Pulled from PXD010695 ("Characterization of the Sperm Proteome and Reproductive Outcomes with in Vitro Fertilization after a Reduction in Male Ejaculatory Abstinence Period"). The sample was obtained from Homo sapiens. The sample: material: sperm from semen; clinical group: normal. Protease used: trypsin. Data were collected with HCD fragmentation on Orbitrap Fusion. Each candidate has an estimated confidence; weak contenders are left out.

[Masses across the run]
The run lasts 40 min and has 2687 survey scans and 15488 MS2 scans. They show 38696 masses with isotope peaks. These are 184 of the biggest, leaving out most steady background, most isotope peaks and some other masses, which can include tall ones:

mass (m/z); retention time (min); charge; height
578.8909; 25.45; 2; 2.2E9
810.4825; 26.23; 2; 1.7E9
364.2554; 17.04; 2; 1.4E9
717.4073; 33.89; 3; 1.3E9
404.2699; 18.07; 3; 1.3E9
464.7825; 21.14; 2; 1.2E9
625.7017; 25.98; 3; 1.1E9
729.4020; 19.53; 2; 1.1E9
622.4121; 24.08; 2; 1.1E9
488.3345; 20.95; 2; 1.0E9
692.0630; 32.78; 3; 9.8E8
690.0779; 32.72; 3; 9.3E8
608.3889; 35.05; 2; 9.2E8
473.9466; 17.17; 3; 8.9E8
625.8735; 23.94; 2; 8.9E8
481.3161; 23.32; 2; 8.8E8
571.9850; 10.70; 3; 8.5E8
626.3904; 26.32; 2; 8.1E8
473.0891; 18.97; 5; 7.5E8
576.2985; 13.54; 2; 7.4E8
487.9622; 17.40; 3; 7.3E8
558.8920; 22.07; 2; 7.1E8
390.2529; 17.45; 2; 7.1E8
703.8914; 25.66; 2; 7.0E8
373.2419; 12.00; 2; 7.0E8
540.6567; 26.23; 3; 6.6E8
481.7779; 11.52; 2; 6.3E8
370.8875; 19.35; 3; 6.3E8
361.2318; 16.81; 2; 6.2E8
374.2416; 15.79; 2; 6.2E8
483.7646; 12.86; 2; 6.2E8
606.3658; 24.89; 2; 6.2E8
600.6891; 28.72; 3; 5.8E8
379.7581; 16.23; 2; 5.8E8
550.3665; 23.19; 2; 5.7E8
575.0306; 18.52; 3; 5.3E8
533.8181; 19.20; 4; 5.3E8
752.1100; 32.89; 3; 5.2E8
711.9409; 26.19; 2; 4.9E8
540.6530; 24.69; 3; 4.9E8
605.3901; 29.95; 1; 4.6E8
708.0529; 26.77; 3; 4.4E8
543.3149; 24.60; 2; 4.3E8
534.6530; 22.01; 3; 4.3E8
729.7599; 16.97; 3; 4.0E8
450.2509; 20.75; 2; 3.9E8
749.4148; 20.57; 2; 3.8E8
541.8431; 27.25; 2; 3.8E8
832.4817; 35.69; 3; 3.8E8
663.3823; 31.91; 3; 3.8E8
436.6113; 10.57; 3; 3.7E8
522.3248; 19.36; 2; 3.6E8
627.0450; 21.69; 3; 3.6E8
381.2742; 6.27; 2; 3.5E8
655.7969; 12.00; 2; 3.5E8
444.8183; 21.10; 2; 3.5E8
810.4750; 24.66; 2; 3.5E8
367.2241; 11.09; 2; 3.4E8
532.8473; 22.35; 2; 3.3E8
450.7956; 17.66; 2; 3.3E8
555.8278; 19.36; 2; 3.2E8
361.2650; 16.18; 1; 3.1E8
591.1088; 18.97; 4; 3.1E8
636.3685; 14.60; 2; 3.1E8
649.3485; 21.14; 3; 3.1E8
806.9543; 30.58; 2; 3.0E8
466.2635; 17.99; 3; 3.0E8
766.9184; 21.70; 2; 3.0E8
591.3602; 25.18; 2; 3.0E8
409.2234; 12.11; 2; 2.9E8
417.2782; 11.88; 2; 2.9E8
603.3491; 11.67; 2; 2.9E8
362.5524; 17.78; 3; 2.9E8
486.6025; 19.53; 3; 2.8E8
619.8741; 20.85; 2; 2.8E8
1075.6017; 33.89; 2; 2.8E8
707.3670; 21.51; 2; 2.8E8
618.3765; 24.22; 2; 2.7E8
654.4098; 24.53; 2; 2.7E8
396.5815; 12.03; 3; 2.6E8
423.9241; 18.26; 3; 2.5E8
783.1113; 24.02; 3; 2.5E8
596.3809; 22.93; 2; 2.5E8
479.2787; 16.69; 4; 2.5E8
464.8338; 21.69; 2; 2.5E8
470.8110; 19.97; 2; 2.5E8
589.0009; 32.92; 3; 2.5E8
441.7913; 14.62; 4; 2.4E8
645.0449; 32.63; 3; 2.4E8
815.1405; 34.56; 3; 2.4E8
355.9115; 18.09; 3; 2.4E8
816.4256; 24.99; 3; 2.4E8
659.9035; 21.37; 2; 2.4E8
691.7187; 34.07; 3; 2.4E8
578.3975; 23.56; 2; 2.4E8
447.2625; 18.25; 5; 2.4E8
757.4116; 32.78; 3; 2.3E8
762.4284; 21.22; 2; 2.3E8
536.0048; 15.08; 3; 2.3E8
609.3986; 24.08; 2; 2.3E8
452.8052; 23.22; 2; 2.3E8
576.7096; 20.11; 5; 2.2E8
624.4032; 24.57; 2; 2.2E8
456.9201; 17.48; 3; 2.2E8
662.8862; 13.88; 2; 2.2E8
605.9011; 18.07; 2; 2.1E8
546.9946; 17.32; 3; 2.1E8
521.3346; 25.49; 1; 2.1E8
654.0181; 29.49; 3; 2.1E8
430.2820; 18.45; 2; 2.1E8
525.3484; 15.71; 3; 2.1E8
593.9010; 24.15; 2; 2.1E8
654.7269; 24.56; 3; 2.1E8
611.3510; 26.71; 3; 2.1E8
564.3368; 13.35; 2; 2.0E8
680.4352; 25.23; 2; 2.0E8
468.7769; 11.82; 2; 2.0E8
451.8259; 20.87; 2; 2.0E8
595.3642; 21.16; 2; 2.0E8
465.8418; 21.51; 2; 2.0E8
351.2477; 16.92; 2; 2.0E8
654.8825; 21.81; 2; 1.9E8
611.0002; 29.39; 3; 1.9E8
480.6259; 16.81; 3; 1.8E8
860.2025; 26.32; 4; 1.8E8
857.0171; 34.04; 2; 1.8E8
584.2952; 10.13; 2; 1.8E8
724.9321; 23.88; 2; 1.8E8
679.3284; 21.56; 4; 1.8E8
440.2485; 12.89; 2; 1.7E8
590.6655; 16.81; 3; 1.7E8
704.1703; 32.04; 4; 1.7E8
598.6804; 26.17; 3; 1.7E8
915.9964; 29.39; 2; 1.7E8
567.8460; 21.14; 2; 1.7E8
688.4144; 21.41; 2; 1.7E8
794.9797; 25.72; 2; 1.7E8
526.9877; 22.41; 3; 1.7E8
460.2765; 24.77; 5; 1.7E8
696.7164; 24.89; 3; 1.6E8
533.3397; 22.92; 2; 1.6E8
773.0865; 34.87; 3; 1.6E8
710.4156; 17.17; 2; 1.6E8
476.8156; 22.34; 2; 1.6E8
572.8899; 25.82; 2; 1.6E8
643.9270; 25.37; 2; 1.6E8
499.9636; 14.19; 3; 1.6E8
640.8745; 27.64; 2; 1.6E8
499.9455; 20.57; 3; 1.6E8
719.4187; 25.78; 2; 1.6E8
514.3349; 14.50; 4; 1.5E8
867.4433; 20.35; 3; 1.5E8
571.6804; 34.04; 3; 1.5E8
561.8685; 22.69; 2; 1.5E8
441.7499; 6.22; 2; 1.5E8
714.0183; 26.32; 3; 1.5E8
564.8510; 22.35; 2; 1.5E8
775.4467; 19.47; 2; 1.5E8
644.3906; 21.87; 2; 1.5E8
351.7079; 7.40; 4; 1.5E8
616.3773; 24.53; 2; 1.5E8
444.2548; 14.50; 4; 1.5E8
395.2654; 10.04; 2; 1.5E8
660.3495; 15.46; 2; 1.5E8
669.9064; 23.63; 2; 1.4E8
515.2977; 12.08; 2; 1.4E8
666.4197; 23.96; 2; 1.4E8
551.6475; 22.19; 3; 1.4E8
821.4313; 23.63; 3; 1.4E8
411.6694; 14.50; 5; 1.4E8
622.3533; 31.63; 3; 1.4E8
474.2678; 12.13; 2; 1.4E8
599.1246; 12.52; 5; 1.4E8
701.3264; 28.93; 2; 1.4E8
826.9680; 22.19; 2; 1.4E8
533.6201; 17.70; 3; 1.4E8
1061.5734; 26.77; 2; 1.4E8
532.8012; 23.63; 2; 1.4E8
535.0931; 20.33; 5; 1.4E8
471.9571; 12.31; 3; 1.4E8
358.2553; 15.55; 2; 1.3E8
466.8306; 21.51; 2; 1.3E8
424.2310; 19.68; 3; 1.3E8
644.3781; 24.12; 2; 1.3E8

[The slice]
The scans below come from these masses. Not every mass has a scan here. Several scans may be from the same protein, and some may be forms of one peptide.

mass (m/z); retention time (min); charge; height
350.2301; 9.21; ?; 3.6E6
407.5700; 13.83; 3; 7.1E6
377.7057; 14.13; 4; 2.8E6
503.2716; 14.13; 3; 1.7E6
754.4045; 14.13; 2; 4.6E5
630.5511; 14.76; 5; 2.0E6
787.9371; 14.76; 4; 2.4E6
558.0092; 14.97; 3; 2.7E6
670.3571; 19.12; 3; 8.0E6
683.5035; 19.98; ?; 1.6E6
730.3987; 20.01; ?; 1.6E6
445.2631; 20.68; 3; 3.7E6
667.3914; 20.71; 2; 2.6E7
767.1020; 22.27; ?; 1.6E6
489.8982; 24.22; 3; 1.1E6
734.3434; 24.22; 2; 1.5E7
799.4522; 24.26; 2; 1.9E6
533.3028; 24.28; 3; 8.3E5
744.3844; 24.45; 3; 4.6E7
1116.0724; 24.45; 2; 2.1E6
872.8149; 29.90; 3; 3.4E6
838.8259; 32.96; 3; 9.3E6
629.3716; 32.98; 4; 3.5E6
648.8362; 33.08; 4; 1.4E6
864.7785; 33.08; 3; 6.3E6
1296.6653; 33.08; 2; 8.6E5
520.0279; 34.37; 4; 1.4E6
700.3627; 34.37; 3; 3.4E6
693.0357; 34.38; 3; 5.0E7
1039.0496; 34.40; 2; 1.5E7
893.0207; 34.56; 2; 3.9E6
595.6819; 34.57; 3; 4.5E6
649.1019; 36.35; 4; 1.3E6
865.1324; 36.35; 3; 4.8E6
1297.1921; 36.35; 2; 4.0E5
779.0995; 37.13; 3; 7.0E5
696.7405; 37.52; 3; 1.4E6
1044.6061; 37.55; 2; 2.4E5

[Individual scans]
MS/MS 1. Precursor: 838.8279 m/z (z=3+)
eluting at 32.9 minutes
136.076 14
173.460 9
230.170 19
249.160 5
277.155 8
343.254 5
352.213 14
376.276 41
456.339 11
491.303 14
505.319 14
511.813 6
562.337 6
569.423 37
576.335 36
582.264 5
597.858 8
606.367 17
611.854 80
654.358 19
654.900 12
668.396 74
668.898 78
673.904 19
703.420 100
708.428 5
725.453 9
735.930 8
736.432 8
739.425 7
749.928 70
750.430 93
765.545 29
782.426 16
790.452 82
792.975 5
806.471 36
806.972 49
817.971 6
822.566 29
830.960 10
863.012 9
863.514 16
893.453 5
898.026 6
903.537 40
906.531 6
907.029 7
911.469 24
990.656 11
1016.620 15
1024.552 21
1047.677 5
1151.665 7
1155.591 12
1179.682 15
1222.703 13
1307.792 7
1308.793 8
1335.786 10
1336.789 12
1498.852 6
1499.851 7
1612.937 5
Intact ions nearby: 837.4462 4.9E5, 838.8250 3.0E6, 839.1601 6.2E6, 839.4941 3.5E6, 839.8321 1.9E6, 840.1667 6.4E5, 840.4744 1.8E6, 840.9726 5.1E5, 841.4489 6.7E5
Peaks accounted for:
376.276  y1
505.319  y2
606.367  y3
703.420  y4
352.213  y4^2
790.452  y5
903.537  y6
1016.620  y7
1179.682  y8
725.453  b4
511.813  b7^2
1151.665  b8
576.335  b8^2
1222.703  b9
611.854  b9^2
1335.786  b10
668.396  b10^2
1498.852  b11
749.928  b11^2
806.471  b12^2
863.012  b13^2
906.531  b14^2
708.428  b4-NH3
1307.792  a10
249.160  internal IY-CO
277.155  internal IY
136.076  imm. Y
230.170  cleaved tag
668.898  b10^2 isotope
750.430  b11^2 isotope
806.972  b12^2 isotope
863.514  b13^2 isotope
907.029  b14^2 isotope
1308.793  a10 isotope
1336.789  b10 isotope
1499.851  b11 isotope
Proposed peptide: [+229.1629]-REPIPSLEAIYLLSPTEK[+229.1629], probability 0.99

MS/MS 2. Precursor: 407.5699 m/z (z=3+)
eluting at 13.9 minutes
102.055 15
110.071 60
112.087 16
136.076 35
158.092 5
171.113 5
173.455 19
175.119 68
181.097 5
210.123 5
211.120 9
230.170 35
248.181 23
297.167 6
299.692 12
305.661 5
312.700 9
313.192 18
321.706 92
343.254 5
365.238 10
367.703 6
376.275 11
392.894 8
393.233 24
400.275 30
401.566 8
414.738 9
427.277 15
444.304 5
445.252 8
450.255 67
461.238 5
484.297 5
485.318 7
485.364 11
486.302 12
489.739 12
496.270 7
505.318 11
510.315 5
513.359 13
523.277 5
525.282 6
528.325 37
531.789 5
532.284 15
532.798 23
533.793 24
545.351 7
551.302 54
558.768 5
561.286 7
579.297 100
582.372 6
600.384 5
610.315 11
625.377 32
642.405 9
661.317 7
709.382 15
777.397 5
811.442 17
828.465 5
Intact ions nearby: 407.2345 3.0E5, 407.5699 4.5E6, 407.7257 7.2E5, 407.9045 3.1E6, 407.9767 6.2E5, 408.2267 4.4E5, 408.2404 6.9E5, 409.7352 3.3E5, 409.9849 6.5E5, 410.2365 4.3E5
Peaks accounted for:
175.119  y1
444.304  y3
545.351  y4
642.405  y5
321.706  y5^2
828.465  y7
414.738  y7^2
393.233  b1
450.255  b2
579.297  b3
777.397  b5
158.092  y1-NH3
427.277  y3-NH3
528.325  y4-NH3
625.377  y5-NH3
312.700  y5-H2O^2
313.192  y5-NH3^2
811.442  y7-NH3
561.286  b3-H2O
365.238  a1
551.302  a3
401.566  prec-H2O^3
102.055  imm. E
112.087  imm. R-NH3
136.076  imm. Y
230.170  cleaved tag
Proposed peptide: [+229.1629]-YGEPTLRR, probability 0.99

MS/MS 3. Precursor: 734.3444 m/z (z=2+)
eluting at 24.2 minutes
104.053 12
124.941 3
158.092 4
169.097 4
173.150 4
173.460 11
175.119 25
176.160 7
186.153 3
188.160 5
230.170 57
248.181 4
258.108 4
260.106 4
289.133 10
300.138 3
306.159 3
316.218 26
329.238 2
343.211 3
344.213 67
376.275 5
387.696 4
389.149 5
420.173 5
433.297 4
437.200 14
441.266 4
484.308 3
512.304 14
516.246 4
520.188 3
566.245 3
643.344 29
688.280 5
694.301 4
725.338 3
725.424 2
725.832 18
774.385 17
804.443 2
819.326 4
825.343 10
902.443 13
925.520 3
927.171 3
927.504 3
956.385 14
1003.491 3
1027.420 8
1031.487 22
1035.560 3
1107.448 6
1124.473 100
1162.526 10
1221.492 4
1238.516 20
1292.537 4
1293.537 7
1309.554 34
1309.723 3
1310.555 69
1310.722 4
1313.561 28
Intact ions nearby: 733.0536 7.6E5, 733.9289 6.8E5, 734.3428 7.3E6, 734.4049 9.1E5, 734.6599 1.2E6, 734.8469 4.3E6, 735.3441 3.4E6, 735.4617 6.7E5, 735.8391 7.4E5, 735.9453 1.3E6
Peaks accounted for:
175.119  y1
306.159  y2
437.200  y3
566.245  y4
694.301  y5
825.343  y6
956.385  y7
1027.420  y8
1124.473  y9
344.213  b1
441.266  b2
512.304  b3
643.344  b4
774.385  b5
902.443  b6
1031.487  b7
1162.526  b8
158.092  y1-NH3
289.133  y2-NH3
420.173  y3-NH3
1107.448  y9-NH3
316.218  a1
484.308  a3
1003.491  a7
725.338  prec-H2O^2
725.832  prec-NH3^2
169.097  internal PA
258.108  internal QE
260.106  internal MQ
300.138  internal PAM
389.149  internal MQE
520.188  internal MMQE
688.280  internal PAMMQE
104.053  imm. M
230.170  cleaved tag
Proposed peptide: [+229.1629]-NPAMMQEMMR, probability 0.99

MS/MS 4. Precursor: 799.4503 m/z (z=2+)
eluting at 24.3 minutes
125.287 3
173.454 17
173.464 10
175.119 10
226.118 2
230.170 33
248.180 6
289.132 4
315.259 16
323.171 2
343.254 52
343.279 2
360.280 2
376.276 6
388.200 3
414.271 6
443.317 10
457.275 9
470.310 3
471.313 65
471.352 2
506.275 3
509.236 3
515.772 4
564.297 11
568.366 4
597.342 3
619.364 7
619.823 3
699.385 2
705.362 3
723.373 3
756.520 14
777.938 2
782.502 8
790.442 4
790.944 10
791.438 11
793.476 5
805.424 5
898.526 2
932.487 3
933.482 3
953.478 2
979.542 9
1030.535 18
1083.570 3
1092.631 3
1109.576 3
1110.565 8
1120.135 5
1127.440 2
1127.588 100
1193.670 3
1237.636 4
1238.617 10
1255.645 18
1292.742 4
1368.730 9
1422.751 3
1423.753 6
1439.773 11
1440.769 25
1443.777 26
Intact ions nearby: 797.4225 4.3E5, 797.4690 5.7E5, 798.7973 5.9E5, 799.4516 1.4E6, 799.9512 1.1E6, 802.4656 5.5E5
Peaks accounted for:
175.119  y1
506.275  y4
619.364  y5
805.424  y7
933.482  y8
1030.535  y9
515.772  y9^2
1127.588  y10
564.297  y10^2
1255.645  y11
343.254  b1
471.313  b2
568.366  b3
793.476  b5
979.542  b7
1092.631  b8
1193.670  b9
1292.742  b10
289.132  y2-NH3
388.200  y3-NH3
1109.576  y10-H2O
1110.565  y10-NH3
1237.636  y11-H2O
1238.617  y11-NH3
315.259  a1
443.317  a2
790.442  prec-H2O^2
790.944  prec-NH3^2
226.118  internal QP
323.171  internal QPP
509.236  internal PPQGE
230.170  cleaved tag
Proposed peptide: [+229.1629]-LQPPQGELTVMR, probability 0.99

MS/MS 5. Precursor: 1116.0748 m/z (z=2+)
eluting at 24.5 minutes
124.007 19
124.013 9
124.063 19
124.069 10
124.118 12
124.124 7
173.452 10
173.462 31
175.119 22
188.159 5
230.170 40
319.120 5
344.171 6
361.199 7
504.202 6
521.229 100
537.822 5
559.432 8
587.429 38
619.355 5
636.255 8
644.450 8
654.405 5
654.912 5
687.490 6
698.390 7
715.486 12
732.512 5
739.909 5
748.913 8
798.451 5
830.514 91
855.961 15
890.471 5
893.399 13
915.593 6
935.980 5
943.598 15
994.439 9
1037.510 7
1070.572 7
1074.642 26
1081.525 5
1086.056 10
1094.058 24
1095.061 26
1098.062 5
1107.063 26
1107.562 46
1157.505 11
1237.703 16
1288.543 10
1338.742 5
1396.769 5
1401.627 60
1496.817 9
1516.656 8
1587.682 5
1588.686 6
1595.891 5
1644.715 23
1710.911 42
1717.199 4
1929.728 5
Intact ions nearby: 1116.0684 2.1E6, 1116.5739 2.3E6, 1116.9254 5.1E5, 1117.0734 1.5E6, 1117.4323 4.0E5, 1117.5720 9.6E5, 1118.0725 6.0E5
Peaks accounted for:
175.119  y1
361.199  y2
521.229  y3
636.255  y4
893.399  y7
994.439  y8
1157.505  y9
1288.543  y10
1401.627  y11
1516.656  y12
1587.682  y13
1644.715  y14
587.429  b1
644.450  b2
715.486  b3
830.514  b4
943.598  b5
1074.642  b6
1237.703  b7
619.355  b7^2
1338.742  b8
698.390  b9^2
1496.817  b10
748.913  b10^2
1595.891  b11
798.451  b11^2
1710.911  b12
855.961  b12^2
935.980  b13^2
344.171  y2-NH3
504.202  y3-NH3
739.909  b10-H2O^2
559.432  a1
687.490  a3
1107.063  prec-H2O^2
1107.562  prec-NH3^2
230.170  cleaved tag
1588.686  y13 isotope
Proposed peptide: [+229.1629]-K[+229.1629]GADIMYTGTVDC[+57.0215]WR, probability 0.99

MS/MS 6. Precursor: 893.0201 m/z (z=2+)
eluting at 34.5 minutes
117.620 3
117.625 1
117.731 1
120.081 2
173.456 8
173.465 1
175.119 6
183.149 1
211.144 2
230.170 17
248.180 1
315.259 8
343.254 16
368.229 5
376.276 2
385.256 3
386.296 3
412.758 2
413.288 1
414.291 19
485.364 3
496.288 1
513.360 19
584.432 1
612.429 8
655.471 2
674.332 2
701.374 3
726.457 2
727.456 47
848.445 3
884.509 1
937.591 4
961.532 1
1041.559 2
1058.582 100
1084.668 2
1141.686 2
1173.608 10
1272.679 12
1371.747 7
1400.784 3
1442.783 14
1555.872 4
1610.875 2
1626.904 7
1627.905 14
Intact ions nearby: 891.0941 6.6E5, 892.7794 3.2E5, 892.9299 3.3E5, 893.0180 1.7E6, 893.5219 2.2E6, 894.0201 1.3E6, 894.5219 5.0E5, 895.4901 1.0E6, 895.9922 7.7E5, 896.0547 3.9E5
Peaks accounted for:
175.119  y1
385.256  y3
701.374  y6
848.445  y7
961.532  y8
1058.582  y9
1173.608  y10
1272.679  y11
1371.747  y12
1442.783  y13
343.254  b1
414.291  b2
513.360  b3
612.429  b4
727.456  b5
937.591  b7
1084.668  b8
1141.686  b9
1400.784  b11
368.229  y3-NH3
496.288  y4-NH3
1041.559  y9-NH3
315.259  a1
386.296  a2
485.364  a3
584.432  a4
884.509  prec-NH3^2
183.149  internal PL-CO
211.144  internal PL
674.332  internal PLFGMQ
120.081  imm. F
230.170  cleaved tag
Proposed peptide: [+229.1629]-LAVVDPLFGMQPIR, probability 0.99

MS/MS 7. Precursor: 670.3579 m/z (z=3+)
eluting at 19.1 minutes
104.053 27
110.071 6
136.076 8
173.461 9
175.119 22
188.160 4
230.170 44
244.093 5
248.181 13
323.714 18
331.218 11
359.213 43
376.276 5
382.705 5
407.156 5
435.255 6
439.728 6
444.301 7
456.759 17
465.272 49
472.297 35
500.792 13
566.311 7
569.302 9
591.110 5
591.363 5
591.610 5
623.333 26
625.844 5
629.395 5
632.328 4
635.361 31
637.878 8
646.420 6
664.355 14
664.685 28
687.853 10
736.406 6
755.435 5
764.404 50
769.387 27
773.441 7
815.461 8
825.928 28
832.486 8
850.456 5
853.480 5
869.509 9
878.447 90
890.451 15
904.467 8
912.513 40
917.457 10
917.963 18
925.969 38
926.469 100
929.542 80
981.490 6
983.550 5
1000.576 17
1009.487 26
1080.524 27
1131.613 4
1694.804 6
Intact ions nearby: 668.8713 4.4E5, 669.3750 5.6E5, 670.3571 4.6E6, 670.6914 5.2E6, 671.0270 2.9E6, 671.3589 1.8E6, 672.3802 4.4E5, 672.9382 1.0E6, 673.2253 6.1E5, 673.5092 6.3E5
Peaks accounted for:
175.119  y1
646.420  y3
323.714  y3^2
832.486  y5
929.542  y6
465.272  y6^2
1000.576  y7
500.792  y7^2
1131.613  y8
566.311  y8^2
623.333  y9^2
687.853  y10^2
769.387  y11^2
825.928  y12^2
359.213  b1
472.297  b2
635.361  b3
764.404  b4
878.447  b5
1009.487  b6
1080.524  b7
629.395  y3-NH3
815.461  y5-NH3
912.513  y6-NH3
456.759  y6-NH3^2
983.550  y7-NH3
331.218  a1
444.301  a2
736.406  a4
850.456  a5
981.490  a6
664.355  prec-H2O^3
664.685  prec-NH3^3
244.093  internal EN
407.156  internal YEN
104.053  imm. M
136.076  imm. Y
230.170  cleaved tag
Proposed peptide: [+229.1629]-EIYENMAPGENK[+229.1629]R, probability 0.99

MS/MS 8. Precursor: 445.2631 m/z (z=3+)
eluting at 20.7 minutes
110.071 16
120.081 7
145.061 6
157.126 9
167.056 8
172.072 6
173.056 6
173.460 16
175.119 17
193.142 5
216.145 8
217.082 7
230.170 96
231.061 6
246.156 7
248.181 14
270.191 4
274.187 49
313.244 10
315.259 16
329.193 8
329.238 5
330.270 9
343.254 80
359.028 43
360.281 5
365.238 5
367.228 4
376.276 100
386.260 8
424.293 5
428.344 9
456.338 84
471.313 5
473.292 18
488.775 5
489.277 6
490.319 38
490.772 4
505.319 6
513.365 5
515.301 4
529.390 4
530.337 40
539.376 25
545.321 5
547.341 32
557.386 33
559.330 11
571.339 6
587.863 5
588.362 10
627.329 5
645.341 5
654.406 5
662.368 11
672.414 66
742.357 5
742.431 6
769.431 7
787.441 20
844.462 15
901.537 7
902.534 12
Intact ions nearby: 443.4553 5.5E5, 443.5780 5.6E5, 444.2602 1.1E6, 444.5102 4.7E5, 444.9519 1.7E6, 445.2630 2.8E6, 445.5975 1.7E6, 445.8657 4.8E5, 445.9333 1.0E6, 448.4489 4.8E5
Peaks accounted for:
376.276  y1
490.319  y2
547.341  y3
662.368  y4
343.254  b1
456.338  b2
557.386  b3
672.414  b4
787.441  b5
844.462  b6
473.292  y2-NH3
645.341  y4-NH3
539.376  b3-H2O
654.406  b4-H2O
769.431  b5-H2O
315.259  a1
428.344  a2
529.390  a3
145.061  internal DG-CO
172.072  internal GN
173.056  internal DG
217.082  internal TD
231.061  internal DD
230.170  cleaved tag
Proposed peptide: [+229.1629]-LLTDDGNK[+229.1629], probability 0.99

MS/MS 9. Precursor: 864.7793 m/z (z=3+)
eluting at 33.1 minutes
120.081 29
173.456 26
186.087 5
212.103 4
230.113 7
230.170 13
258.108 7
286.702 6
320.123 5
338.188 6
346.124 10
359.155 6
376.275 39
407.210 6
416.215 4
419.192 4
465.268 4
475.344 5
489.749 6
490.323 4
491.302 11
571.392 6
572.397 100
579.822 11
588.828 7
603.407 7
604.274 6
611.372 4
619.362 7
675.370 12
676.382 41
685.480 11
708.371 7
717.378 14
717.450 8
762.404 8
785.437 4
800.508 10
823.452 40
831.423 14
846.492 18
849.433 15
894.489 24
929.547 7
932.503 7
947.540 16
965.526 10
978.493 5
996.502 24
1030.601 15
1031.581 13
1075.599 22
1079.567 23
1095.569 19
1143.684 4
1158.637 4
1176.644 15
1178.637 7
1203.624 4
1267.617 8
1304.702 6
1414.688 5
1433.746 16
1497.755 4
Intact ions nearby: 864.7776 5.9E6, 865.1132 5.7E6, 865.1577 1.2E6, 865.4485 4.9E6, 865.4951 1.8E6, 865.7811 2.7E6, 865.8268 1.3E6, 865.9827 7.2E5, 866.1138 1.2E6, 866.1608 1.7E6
Peaks accounted for:
376.275  y1
491.302  y2
619.362  y3
676.382  y4
823.452  y5
894.489  y6
965.526  y7
1079.567  y8
1178.637  y9
1497.755  y12
675.370  b4
762.404  b5
849.433  b6
996.502  b7
1095.569  b8
1267.617  b10
1414.688  b11
611.372  b4-CH4SO
785.437  b6-CH4SO
831.423  b6-H2O
932.503  b7-CH4SO
978.493  b7-H2O
1203.624  b10-CH4SO
186.087  internal NA
320.123  internal N[+0.9840]GF
419.192  internal FVN[+0.9840]G
120.081  imm. F
230.170  cleaved tag
Proposed peptide: [+229.1629]-M[+15.9949]NLASSFVN[+0.9840]GFVNAAFGQDK[+229.1629], probability 0.95

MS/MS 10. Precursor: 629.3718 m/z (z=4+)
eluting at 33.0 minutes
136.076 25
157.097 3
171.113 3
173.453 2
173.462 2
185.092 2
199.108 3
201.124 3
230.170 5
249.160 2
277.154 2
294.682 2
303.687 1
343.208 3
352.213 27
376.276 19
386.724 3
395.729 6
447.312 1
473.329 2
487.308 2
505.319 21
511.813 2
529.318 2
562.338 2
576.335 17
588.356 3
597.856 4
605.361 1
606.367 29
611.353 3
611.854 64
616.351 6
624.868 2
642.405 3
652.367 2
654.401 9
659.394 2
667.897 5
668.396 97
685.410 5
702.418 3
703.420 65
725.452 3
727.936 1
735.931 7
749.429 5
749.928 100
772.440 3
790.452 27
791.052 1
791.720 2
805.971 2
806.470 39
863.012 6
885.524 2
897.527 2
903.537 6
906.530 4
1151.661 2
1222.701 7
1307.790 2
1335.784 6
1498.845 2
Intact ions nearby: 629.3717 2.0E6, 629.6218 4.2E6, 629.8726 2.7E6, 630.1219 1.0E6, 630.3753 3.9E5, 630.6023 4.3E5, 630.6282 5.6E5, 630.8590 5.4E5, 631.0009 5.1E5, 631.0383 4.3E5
Same neutral mass as scan 1, at another charge and at about the same time. The peaks in common include scan 1's b14^2, y1, y2, y3, y4, y4^2, y5 and y6.
Peaks accounted for:
376.276  y1
505.319  y2
606.367  y3
303.687  y3^2
703.420  y4
352.213  y4^2
790.452  y5
395.729  y5^2
903.537  y6
725.452  b4
511.813  b7^2
1151.661  b8
576.335  b8^2
1222.701  b9
611.854  b9^2
1335.784  b10
668.396  b10^2
1498.845  b11
749.928  b11^2
806.470  b12^2
863.012  b13^2
906.530  b14^2
487.308  y2-H2O
588.356  y3-H2O
294.682  y3-H2O^2
685.410  y4-H2O
343.208  y4-H2O^2
772.440  y5-H2O
386.724  y5-H2O^2
885.524  y6-H2O
659.394  b10-H2O^2
897.527  b14-H2O^2
1307.790  a10
624.868  prec-H2O^4
157.097  internal PS-CO
171.113  internal PT-CO
185.092  internal PS
199.108  internal PT
201.124  internal SL
249.160  internal IY-CO
277.154  internal IY
136.076  imm. Y
230.170  cleaved tag
Proposed peptide: [+229.1629]-REPIPSLEAIYLLSPTEK[+229.1629], probability 0.99

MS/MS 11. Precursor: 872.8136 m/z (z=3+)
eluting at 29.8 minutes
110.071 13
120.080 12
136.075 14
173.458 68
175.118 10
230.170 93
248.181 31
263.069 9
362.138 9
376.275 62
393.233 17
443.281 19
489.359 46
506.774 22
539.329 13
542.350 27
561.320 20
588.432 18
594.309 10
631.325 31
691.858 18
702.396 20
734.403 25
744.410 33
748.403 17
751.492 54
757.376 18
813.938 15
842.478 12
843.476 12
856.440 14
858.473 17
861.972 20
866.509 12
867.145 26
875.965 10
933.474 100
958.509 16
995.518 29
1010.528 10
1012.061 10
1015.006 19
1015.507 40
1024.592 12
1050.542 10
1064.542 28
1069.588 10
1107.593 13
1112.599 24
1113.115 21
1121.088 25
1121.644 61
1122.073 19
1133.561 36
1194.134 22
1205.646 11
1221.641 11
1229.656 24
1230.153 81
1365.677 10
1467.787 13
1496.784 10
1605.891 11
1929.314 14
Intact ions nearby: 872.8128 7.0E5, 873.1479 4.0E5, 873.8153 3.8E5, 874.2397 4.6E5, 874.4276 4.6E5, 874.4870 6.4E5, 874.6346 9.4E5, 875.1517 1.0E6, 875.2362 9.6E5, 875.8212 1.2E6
Peaks accounted for:
376.275  y1
489.359  y2
588.432  y3
751.492  y4
866.509  y5
1024.592  y7
1121.644  y8
561.320  y8^2
1012.061  y15^2
1112.599  y17^2
393.233  b1
594.309  b3
757.376  b4
856.440  b5
506.774  b6^2
691.858  b9^2
748.403  b10^2
875.965  b13^2
933.474  b14^2
1015.006  b15^2
1064.542  b16^2
1121.088  b17^2
995.518  b6-NH3
1205.646  b8-NH3
1365.677  b9-NH3
867.145  prec-NH3^3
136.075  imm. Y
230.170  cleaved tag
1015.507  b15^2 isotope
Proposed peptide: [+229.1629]-YSNYVRPIC[+57.0215]LPGTDYVLK[+229.1629], probability 0.99

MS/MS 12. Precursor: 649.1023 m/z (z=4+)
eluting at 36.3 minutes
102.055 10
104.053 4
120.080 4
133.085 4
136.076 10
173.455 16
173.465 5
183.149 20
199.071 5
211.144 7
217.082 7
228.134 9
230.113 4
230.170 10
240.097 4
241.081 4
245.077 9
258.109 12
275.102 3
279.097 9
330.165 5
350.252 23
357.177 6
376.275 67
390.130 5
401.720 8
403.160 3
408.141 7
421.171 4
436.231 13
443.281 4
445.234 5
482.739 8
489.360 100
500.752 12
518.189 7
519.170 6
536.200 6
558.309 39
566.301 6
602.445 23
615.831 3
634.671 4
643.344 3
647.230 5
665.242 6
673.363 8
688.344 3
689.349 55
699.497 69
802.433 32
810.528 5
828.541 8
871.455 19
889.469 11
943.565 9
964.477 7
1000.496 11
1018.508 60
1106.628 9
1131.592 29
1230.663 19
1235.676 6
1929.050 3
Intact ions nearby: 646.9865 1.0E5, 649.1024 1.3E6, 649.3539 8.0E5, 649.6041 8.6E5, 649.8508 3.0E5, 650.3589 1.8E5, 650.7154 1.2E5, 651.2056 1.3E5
Peaks accounted for:
376.275  y1
489.360  y2
602.445  y3
699.497  y4
350.252  y4^2
828.541  y5
943.565  y6
1106.628  y7
1235.676  y8
443.281  b2
558.309  b3
689.349  b4
802.433  b5
889.469  b6
1018.508  b7
1131.592  b8
1230.663  b9
810.528  y5-H2O
673.363  y9-H2O^2
871.455  b6-H2O
1000.496  b7-H2O
183.149  internal PI-CO
199.071  internal SE-H2O
211.144  internal PI
217.082  internal SE
228.134  internal VQ
230.113  internal QE-CO
240.097  internal QE-H2O
245.077  internal DE
258.109  internal QE
279.097  internal YD
330.165  internal LSE
357.177  internal VQE
390.130  internal EYD-H2O
403.160  internal QEY-H2O
408.141  internal EYD
421.171  internal QEY
536.200  internal QEYD
102.055  imm. E
104.053  imm. M
136.076  imm. Y
230.170  cleaved tag
Proposed peptide: [+229.1629]-NVDMLSELVQEYDEPILK[+229.1629], probability 0.99

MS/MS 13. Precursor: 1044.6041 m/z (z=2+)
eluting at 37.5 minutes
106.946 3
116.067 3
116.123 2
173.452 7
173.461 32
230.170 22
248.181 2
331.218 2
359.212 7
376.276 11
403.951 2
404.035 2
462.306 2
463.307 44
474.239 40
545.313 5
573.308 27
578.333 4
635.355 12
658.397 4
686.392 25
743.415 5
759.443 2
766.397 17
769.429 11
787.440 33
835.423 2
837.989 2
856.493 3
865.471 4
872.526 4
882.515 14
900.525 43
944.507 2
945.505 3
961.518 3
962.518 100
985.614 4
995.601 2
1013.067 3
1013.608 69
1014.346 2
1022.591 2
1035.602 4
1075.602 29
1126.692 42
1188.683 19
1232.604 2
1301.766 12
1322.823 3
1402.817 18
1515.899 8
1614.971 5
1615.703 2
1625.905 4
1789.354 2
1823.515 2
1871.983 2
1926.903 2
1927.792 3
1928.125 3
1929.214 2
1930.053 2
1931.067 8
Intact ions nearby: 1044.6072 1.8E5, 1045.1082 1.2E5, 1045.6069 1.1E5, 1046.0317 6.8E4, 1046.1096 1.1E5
Peaks accounted for:
376.276  y1
463.307  y2
578.333  y3
635.355  y4
766.397  y5
865.471  y6
962.518  y7
1075.602  y8
1188.683  y9
1301.766  y10
1402.817  y11
1515.899  y12
1614.971  y13
359.212  b1
474.239  b2
573.308  b3
686.392  b4
787.440  b5
900.525  b6
1013.608  b7
1126.692  b8
1322.823  b10
1625.905  b13
944.507  y7-H2O
856.493  y14-H2O^2
769.429  b5-H2O
882.515  b6-H2O
995.601  b7-H2O
331.218  a1
545.313  a3
658.397  a4
759.443  a5
872.526  a6
985.614  a7
1035.602  prec-H2O^2
230.170  cleaved tag
945.505  y7-H2O isotope
Proposed peptide: [+229.1629]-EDVLTLLLPVMGDSK[+229.1629], probability 0.99

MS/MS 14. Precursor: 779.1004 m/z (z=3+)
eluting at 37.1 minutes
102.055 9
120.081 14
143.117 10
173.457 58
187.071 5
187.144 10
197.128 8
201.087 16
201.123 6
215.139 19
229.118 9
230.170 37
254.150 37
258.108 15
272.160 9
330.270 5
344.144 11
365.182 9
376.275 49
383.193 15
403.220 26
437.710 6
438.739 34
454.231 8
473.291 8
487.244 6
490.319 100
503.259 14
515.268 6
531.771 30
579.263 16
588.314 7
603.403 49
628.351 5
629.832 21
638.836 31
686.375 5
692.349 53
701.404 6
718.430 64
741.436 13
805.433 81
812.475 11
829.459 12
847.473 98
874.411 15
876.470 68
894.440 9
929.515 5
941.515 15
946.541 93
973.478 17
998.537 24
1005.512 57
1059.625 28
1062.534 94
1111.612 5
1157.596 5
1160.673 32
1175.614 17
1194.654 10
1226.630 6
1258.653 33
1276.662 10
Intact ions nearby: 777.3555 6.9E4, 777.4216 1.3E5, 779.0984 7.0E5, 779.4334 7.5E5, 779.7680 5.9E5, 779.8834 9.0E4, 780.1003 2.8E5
Peaks accounted for:
376.275  y1
490.319  y2
603.403  y3
718.430  y4
847.473  y5
946.541  y6
1059.625  y7
1160.673  y8
579.263  b3
692.349  b4
805.433  b5
876.470  b6
1005.512  b7
1062.534  b8
1175.614  b9
1276.662  b10
473.291  y2-NH3
701.404  y4-NH3
829.459  y5-H2O
929.515  y6-NH3
515.268  b3-CH4SO
628.351  b4-CH4SO
741.436  b5-CH4SO
812.475  b6-CH4SO
941.515  b7-CH4SO
998.537  b8-CH4SO
1111.612  b9-CH4SO
1258.653  b10-H2O
187.071  internal EG
187.144  internal IT-CO
197.128  internal IT-H2O
201.087  internal AE
201.123  internal DI-CO
215.139  internal IT
229.118  internal DI
254.150  internal GIT-H2O
258.108  internal AEG
272.160  internal GIT
344.144  internal VED
102.055  imm. E
230.170  cleaved tag
Proposed peptide: [+229.1629]-M[+15.9949]SDILAEGITIVEDINK[+229.1629], probability 0.99

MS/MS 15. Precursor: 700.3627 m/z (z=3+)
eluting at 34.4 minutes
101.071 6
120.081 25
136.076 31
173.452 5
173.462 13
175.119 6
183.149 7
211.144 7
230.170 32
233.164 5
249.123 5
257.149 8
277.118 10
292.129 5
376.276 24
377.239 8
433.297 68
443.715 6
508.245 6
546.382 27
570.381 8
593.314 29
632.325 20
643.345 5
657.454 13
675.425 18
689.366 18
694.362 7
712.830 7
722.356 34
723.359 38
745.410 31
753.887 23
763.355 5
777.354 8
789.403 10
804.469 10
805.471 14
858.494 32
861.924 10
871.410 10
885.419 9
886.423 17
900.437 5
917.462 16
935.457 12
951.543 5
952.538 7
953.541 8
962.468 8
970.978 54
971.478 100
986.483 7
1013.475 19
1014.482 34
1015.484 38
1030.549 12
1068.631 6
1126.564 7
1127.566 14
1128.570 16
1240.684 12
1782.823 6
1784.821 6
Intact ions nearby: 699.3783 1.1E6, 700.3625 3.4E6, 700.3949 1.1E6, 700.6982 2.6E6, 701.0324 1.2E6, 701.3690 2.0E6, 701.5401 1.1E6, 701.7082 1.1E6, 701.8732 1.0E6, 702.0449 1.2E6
Peaks accounted for:
376.276  y1
433.297  y2
546.382  y3
675.425  y4
689.366  y9^2
753.887  y10^2
861.924  y12^2
377.239  b1
593.314  b3
722.356  b4
885.419  b5
1013.475  b6
1126.564  b7
694.362  prec-H2O^3
101.071  imm. Q
120.081  imm. F
136.076  imm. Y
230.170  cleaved tag
Proposed peptide: [+229.1629]-FTDEYQLFEELGK[+229.1629], carrying a sodium ion in place of a proton (+21.982 Da) at an undetermined site, probability 0.90

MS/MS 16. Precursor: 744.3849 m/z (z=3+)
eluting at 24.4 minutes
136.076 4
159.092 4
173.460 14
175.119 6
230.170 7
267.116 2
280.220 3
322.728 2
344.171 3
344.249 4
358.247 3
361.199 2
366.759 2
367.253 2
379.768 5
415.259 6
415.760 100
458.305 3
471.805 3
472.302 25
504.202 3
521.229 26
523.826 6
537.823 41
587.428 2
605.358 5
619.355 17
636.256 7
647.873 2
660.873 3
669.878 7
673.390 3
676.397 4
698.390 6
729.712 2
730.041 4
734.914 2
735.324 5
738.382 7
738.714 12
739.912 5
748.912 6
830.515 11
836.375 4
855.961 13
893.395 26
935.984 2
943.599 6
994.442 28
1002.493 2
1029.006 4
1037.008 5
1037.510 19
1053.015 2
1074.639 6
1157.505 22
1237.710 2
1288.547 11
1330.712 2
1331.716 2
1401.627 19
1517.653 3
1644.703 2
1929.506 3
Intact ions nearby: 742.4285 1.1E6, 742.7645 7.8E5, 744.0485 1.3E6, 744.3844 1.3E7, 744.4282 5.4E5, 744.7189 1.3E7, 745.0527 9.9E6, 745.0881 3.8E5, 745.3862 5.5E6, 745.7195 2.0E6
Same neutral mass as scan 5, at another charge and at about the same time. The peaks in common include that scan's y3, y4, y7, y8, y9, y10, y11 and y14.
Peaks accounted for:
175.119  y1
361.199  y2
521.229  y3
636.256  y4
735.324  y5
836.375  y6
893.395  y7
994.442  y8
1157.505  y9
1288.547  y10
1401.627  y11
1644.703  y14
587.428  b1
322.728  b2^2
358.247  b3^2
830.515  b4
415.760  b4^2
943.599  b5
472.302  b5^2
1074.639  b6
537.823  b6^2
1237.710  b7
619.355  b7^2
669.878  b8^2
698.390  b9^2
748.912  b10^2
855.961  b12^2
935.984  b13^2
344.171  y2-NH3
504.202  y3-NH3
660.873  b8-H2O^2
739.912  b10-H2O^2
738.382  prec-H2O^3
738.714  prec-NH3^3
136.076  imm. Y
159.092  imm. W
230.170  cleaved tag
Proposed peptide: [+229.1629]-K[+229.1629]GADIMYTGTVDC[+57.0215]WR, probability 0.99

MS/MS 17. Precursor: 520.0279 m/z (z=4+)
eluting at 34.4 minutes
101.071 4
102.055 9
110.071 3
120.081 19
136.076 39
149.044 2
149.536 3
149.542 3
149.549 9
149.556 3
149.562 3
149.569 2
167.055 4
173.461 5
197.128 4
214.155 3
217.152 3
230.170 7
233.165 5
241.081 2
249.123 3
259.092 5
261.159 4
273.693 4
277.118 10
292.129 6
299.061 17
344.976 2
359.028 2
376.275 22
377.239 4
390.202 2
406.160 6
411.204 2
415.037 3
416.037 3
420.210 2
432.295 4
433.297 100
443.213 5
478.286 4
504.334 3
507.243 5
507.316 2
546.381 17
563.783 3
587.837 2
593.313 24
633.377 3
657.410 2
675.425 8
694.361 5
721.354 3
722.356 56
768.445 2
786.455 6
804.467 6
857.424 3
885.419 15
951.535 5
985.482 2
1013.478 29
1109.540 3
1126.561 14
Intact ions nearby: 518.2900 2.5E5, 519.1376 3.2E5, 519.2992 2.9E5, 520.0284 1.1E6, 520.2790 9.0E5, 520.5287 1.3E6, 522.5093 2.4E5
Relative to scan 15, this peptide measures about 21.98 Da lighter. The peaks in common include scan 15's b4, b5, b6, b7, y1, y2, y3 and y4.
Peaks accounted for:
376.275  y1
433.297  y2
217.152  y2^2
546.381  y3
273.693  y3^2
675.425  y4
804.467  y5
951.535  y6
377.239  b1
478.286  b2
593.313  b3
722.356  b4
885.419  b5
1013.478  b6
1126.561  b7
657.410  y4-H2O
786.455  y5-H2O
587.837  y8-H2O^2
1109.540  b7-NH3
694.361  a4
857.424  a5
985.482  a6
233.165  internal LF-CO
241.081  internal EE-H2O
249.123  internal FE-CO
259.092  internal EE
261.159  internal LF
277.118  internal FE
292.129  internal YQ
390.202  internal LFE
406.160  internal FEE
101.071  imm. Q
102.055  imm. E
120.081  imm. F
136.076  imm. Y
230.170  cleaved tag
Proposed peptide: [+229.1629]-FTDEYQLFEELGK[+229.1629], probability 0.99

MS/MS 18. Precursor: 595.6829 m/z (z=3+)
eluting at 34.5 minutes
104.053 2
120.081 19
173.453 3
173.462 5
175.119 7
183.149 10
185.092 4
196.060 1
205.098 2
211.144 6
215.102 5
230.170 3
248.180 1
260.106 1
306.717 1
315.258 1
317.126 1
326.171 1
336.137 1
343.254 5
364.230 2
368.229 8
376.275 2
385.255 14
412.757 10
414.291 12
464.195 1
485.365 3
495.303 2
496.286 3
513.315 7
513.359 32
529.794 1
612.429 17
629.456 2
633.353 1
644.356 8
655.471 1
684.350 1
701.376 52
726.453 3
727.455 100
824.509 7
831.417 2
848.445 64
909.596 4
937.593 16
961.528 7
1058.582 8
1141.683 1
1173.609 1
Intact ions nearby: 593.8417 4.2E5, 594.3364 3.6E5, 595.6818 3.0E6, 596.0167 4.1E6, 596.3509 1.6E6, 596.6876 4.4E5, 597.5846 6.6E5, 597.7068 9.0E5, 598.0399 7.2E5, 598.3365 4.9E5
Same neutral mass as scan 6, in a different charge state and at about the same time. Shared peaks include scan 6's b9, y1, y3, y6, y7, y8, y9 and y10.
Peaks accounted for:
175.119  y1
385.255  y3
513.315  y4
644.356  y5
701.376  y6
848.445  y7
961.528  y8
1058.582  y9
529.794  y9^2
1173.609  y10
343.254  b1
414.291  b2
513.359  b3
612.429  b4
727.455  b5
824.509  b6
937.593  b7
1141.683  b9
368.229  y3-NH3
495.303  y4-H2O
496.286  y4-NH3
684.350  y6-NH3
831.417  y7-NH3
315.258  a1
485.365  a3
909.596  a7
183.149  internal PL-CO
205.098  internal FG
211.144  internal PL
215.102  internal VD
260.106  internal MQ
317.126  internal GMQ
326.171  internal DPL
336.137  internal FGM
464.195  internal FGMQ
104.053  imm. M
120.081  imm. F
230.170  cleaved tag
Proposed peptide: [+229.1629]-LAVVDPLFGMQPIR, probability 0.99

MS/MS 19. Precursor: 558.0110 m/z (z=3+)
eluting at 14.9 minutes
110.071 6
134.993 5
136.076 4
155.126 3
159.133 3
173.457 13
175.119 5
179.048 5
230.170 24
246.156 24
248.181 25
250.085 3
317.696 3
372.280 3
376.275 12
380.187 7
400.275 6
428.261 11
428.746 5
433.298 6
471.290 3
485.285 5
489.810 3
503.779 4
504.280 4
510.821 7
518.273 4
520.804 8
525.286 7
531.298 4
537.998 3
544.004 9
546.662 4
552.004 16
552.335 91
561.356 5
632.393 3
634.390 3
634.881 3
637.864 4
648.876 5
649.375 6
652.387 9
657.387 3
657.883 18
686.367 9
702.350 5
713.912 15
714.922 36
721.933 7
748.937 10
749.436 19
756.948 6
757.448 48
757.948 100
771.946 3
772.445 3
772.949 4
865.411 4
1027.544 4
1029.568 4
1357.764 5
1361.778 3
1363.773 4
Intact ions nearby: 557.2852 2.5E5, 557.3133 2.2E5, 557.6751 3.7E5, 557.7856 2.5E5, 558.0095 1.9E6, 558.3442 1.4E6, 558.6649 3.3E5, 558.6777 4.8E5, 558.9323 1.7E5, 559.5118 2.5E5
Peaks accounted for: no ion series assigned
Proposed peptide: unidentified

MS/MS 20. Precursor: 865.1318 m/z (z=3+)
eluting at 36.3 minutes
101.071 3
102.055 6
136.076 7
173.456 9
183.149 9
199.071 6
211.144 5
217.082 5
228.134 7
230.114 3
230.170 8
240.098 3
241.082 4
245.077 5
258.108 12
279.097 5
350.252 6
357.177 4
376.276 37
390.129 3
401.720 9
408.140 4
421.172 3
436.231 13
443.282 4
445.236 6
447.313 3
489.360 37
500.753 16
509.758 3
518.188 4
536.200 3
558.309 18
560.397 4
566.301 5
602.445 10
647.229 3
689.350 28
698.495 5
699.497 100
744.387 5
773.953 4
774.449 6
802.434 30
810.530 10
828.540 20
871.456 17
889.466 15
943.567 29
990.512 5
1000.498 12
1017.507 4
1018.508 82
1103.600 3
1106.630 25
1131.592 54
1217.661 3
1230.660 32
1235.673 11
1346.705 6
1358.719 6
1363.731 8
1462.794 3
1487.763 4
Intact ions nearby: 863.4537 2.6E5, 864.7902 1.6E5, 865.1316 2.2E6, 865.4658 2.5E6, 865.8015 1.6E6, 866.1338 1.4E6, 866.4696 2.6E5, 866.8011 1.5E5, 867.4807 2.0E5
The same neutral mass as scan 12, in a different charge state and at about the same time. Recurring here: scan 12's y2, y3, y4, y4^2, y5, y6, y7 and y8.
Peaks accounted for:
376.276  y1
489.360  y2
602.445  y3
699.497  y4
350.252  y4^2
828.540  y5
943.567  y6
1106.630  y7
1235.673  y8
1363.731  y9
1462.794  y10
443.282  b2
558.309  b3
689.350  b4
802.434  b5
889.466  b6
1018.508  b7
1131.592  b8
1230.660  b9
1358.719  b10
1487.763  b11
810.530  y5-H2O
1217.661  y8-H2O
1346.705  y9-NH3
871.456  b6-H2O
1000.498  b7-H2O
990.512  a7
1103.600  a8
183.149  internal PI-CO
199.071  internal SE-H2O
211.144  internal PI
217.082  internal SE
228.134  internal VQ
230.114  internal QE-CO
240.098  internal QE-H2O
245.077  internal DE
258.108  internal QE
279.097  internal YD
357.177  internal VQE
390.129  internal EYD-H2O
408.140  internal EYD
421.172  internal QEY
536.200  internal QEYD
101.071  imm. Q
102.055  imm. E
136.076  imm. Y
230.170  cleaved tag
Proposed peptide: [+229.1629]-NVDMLSELVQEYDEPILK[+229.1629], probability 0.99

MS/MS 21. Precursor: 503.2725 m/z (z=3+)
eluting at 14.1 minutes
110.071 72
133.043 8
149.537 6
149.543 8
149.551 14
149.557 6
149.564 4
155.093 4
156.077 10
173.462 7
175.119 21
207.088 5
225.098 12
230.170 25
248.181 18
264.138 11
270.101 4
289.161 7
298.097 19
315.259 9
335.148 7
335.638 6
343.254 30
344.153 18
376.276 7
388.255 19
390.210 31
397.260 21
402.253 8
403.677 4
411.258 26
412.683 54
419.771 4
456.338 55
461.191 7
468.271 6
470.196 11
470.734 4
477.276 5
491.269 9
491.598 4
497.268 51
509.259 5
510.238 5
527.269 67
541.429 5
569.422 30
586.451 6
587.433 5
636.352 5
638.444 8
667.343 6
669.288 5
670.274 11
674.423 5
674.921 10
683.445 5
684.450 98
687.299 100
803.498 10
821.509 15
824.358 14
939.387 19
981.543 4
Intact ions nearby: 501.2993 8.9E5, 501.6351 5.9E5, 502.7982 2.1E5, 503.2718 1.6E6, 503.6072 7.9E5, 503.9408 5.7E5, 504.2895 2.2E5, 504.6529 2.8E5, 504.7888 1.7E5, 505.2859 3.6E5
Peaks accounted for:
175.119  y1
289.161  y2
390.210  y3
527.269  y4
264.138  y4^2
687.299  y5
344.153  y5^2
824.358  y6
412.683  y6^2
939.387  y7
470.196  y7^2
343.254  b1
456.338  b2
569.422  b3
684.450  b4
821.509  b5
411.258  b5^2
981.543  b6
491.269  b6^2
667.343  b9^2
509.259  y4-H2O
510.238  y4-NH3
669.288  y5-H2O
670.274  y5-NH3
335.148  y5-H2O^2
335.638  y5-NH3^2
403.677  y6-H2O^2
461.191  y7-H2O^2
803.498  b5-H2O
402.253  b5-H2O^2
315.259  a1
541.429  a3
497.268  prec-H2O^3
270.101  internal HC[+57.0215]-CO
298.097  internal HC[+57.0215]
110.071  imm. H
133.043  imm. C(cam)
230.170  cleaved tag
Proposed peptide: [+229.1629]-ILIN[+0.9840]HC[+57.0215]HTNR, probability 0.99

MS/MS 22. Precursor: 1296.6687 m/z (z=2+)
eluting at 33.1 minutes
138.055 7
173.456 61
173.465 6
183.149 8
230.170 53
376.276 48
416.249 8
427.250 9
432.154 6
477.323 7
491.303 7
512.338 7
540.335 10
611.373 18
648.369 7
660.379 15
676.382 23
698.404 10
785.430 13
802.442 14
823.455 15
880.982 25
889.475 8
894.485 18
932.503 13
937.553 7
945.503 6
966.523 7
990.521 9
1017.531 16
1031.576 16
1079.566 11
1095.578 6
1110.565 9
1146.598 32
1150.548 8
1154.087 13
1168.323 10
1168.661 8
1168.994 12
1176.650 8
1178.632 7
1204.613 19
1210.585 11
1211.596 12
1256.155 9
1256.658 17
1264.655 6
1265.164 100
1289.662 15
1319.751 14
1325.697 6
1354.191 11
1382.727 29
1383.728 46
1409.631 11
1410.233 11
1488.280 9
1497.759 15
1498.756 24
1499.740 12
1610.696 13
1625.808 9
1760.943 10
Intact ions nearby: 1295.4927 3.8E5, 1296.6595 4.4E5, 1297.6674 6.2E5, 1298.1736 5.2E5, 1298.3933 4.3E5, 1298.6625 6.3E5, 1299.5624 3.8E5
Same neutral mass as scan 9, in a different charge state and at about the same time. Recurring here: scan 9's y1, y2, y4, y5, y6, y8, y9 and y12.
Peaks accounted for:
376.276  y1
491.303  y2
676.382  y4
823.455  y5
894.485  y6
1079.566  y8
1178.632  y9
1325.697  y10
1382.727  y11
1497.759  y12
1095.578  b8
1210.585  b9
427.250  b2-CH4SO
540.335  b3-CH4SO
611.373  b4-CH4SO
698.404  b5-CH4SO
785.430  b6-CH4SO
932.503  b7-CH4SO
1031.576  b8-CH4SO
1146.598  b9-CH4SO
1264.655  prec-CH4SO^2
230.170  cleaved tag
1211.596  b9 isotope
1383.728  y11 isotope
1498.756  y12 isotope
Proposed peptide: [+229.1629]-M[+15.9949]NLASSFVN[+0.9840]GFVNAAFGQDK[+229.1629], probability 0.99

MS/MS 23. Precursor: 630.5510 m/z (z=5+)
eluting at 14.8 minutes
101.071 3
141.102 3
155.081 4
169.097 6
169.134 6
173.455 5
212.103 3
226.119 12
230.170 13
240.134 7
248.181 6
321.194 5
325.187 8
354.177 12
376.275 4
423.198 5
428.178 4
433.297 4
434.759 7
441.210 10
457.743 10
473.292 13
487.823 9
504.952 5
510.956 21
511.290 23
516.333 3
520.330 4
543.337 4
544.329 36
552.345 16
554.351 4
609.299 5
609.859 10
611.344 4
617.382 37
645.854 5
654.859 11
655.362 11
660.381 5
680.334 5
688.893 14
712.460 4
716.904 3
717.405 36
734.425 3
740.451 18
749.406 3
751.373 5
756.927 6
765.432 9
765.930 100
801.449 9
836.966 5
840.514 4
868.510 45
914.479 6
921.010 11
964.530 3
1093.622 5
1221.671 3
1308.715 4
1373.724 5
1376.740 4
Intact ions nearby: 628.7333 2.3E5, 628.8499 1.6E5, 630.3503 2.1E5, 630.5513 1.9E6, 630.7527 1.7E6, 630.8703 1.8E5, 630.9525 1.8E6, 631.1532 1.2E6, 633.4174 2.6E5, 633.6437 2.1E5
Peaks accounted for:
376.275  y1
433.297  y2
520.330  y3
617.382  y4
487.823  y5^2
552.345  y6^2
609.859  y7^2
660.381  y8^2
688.893  y9^2
717.405  y10^2
765.930  y11^2
510.956  y11^3
801.449  y12^2
836.966  y13^2
921.010  y15^2
964.530  y16^2
473.292  b2
544.329  b3
321.194  b4^2
740.451  b5
868.510  b6
434.759  b6^2
1093.622  b8
1221.671  b9
611.344  b9^2
1308.715  b10
654.859  b10^2
543.337  y6-H2O^2
756.927  y11-H2O^2
645.854  b10-H2O^2
516.333  a3
712.460  a5
840.514  a6
141.102  internal AP-CO
155.081  internal PG
169.097  internal AP
212.103  internal PGG
226.119  internal QP
240.134  internal PAA
325.187  internal PVQ
354.177  internal QPQ
428.178  internal PGGTD
441.210  internal PQQS
609.299  internal PQQSPA
101.071  imm. Q
230.170  cleaved tag
511.290  y11^3 isotope
655.362  b10^2 isotope
Proposed peptide: DK[+229.1629]APVQPQQSPAAAPGGTDEK[+229.1629]PSGK[+229.1629], probability 0.99

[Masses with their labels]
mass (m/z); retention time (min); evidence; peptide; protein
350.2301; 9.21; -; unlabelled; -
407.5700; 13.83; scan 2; [+229.1629]-YGEPTLRR; PSMD2
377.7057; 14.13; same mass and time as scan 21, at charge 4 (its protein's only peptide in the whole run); [+229.1629]-ILIN[+0.9840]HC[+57.0215]HTNR; CFAP161 (rests on one peptide)
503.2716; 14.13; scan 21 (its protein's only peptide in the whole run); [+229.1629]-ILIN[+0.9840]HC[+57.0215]HTNR; CFAP161 (rests on one peptide)
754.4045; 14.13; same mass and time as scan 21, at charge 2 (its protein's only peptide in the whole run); [+229.1629]-ILIN[+0.9840]HC[+57.0215]HTNR; CFAP161 (rests on one peptide)
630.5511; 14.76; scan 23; DK[+229.1629]APVQPQQSPAAAPGGTDEK[+229.1629]PSGK[+229.1629]; PSMD2
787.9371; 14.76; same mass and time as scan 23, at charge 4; DK[+229.1629]APVQPQQSPAAAPGGTDEK[+229.1629]PSGK[+229.1629]; PSMD2
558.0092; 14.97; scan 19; unlabelled; -
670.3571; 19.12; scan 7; [+229.1629]-EIYENMAPGENK[+229.1629]R; PSMD2
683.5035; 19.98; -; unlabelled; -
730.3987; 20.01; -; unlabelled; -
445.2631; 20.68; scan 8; [+229.1629]-LLTDDGNK[+229.1629]; PSMD2
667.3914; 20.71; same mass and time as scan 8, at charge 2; [+229.1629]-LLTDDGNK[+229.1629]; PSMD2
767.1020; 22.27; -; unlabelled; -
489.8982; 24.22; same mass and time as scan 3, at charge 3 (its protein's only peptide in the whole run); [+229.1629]-NPAMMQEMMR; UBQLN4 (or a close relative) (rests on one peptide)
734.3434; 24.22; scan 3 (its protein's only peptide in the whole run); [+229.1629]-NPAMMQEMMR; UBQLN4 (or a close relative) (rests on one peptide)
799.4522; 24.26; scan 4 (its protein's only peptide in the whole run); [+229.1629]-LQPPQGELTVMR; AP4M1 (rests on one peptide)
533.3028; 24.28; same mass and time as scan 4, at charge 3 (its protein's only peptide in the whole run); [+229.1629]-LQPPQGELTVMR; AP4M1 (rests on one peptide)
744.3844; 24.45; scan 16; [+229.1629]-K[+229.1629]GADIMYTGTVDC[+57.0215]WR; SLC25A6 (or a close relative)
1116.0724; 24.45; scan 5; [+229.1629]-K[+229.1629]GADIMYTGTVDC[+57.0215]WR; SLC25A6 (or a close relative)
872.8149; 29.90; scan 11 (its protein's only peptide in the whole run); [+229.1629]-YSNYVRPIC[+57.0215]LPGTDYVLK[+229.1629]; PRSS50 (rests on one peptide)
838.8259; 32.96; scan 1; [+229.1629]-REPIPSLEAIYLLSPTEK[+229.1629]; STXBP2
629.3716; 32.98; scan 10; [+229.1629]-REPIPSLEAIYLLSPTEK[+229.1629]; STXBP2
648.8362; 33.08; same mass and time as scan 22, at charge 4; [+229.1629]-M[+15.9949]NLASSFVN[+0.9840]GFVNAAFGQDK[+229.1629]; PSMD2
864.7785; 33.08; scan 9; [+229.1629]-M[+15.9949]NLASSFVN[+0.9840]GFVNAAFGQDK[+229.1629]; PSMD2
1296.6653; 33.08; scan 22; [+229.1629]-M[+15.9949]NLASSFVN[+0.9840]GFVNAAFGQDK[+229.1629]; PSMD2
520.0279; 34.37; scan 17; [+229.1629]-FTDEYQLFEELGK[+229.1629]; CAMK2D
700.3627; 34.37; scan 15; [+229.1629]-FTDEYQLFEELGK[+229.1629] plus a sodium ion in place of a proton (+21.982 Da), site not determined; CAMK2D
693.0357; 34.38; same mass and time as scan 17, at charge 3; [+229.1629]-FTDEYQLFEELGK[+229.1629]; CAMK2D
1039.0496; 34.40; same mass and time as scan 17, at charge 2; [+229.1629]-FTDEYQLFEELGK[+229.1629]; CAMK2D
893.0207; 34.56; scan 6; [+229.1629]-LAVVDPLFGMQPIR; ASNS
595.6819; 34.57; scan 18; [+229.1629]-LAVVDPLFGMQPIR; ASNS
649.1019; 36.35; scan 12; [+229.1629]-NVDMLSELVQEYDEPILK[+229.1629]; NAP1L4
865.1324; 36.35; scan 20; [+229.1629]-NVDMLSELVQEYDEPILK[+229.1629]; NAP1L4
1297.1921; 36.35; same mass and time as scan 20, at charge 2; [+229.1629]-NVDMLSELVQEYDEPILK[+229.1629]; NAP1L4
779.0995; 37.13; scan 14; [+229.1629]-M[+15.9949]SDILAEGITIVEDINK[+229.1629]; STXBP2
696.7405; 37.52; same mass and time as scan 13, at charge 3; [+229.1629]-EDVLTLLLPVMGDSK[+229.1629]; PSMD2
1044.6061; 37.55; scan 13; [+229.1629]-EDVLTLLLPVMGDSK[+229.1629]; PSMD2

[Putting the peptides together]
- Scans 1, 10 and 14: 2 peptides of Syntaxin-binding protein 2 (STXBP2, Q15833). These scans cover residues 47-63 and 65-82 of its 593 residues.
- Scans 2, 7, 8, 9, 13, 22 and 23: 6 peptides of 26S proteasome non-ATPase regulatory subunit 2 (PSMD2, Q13200). These scans cover residues 7-31, 108-120, 370-397, 495-509 and 681-688 of its 908 residues.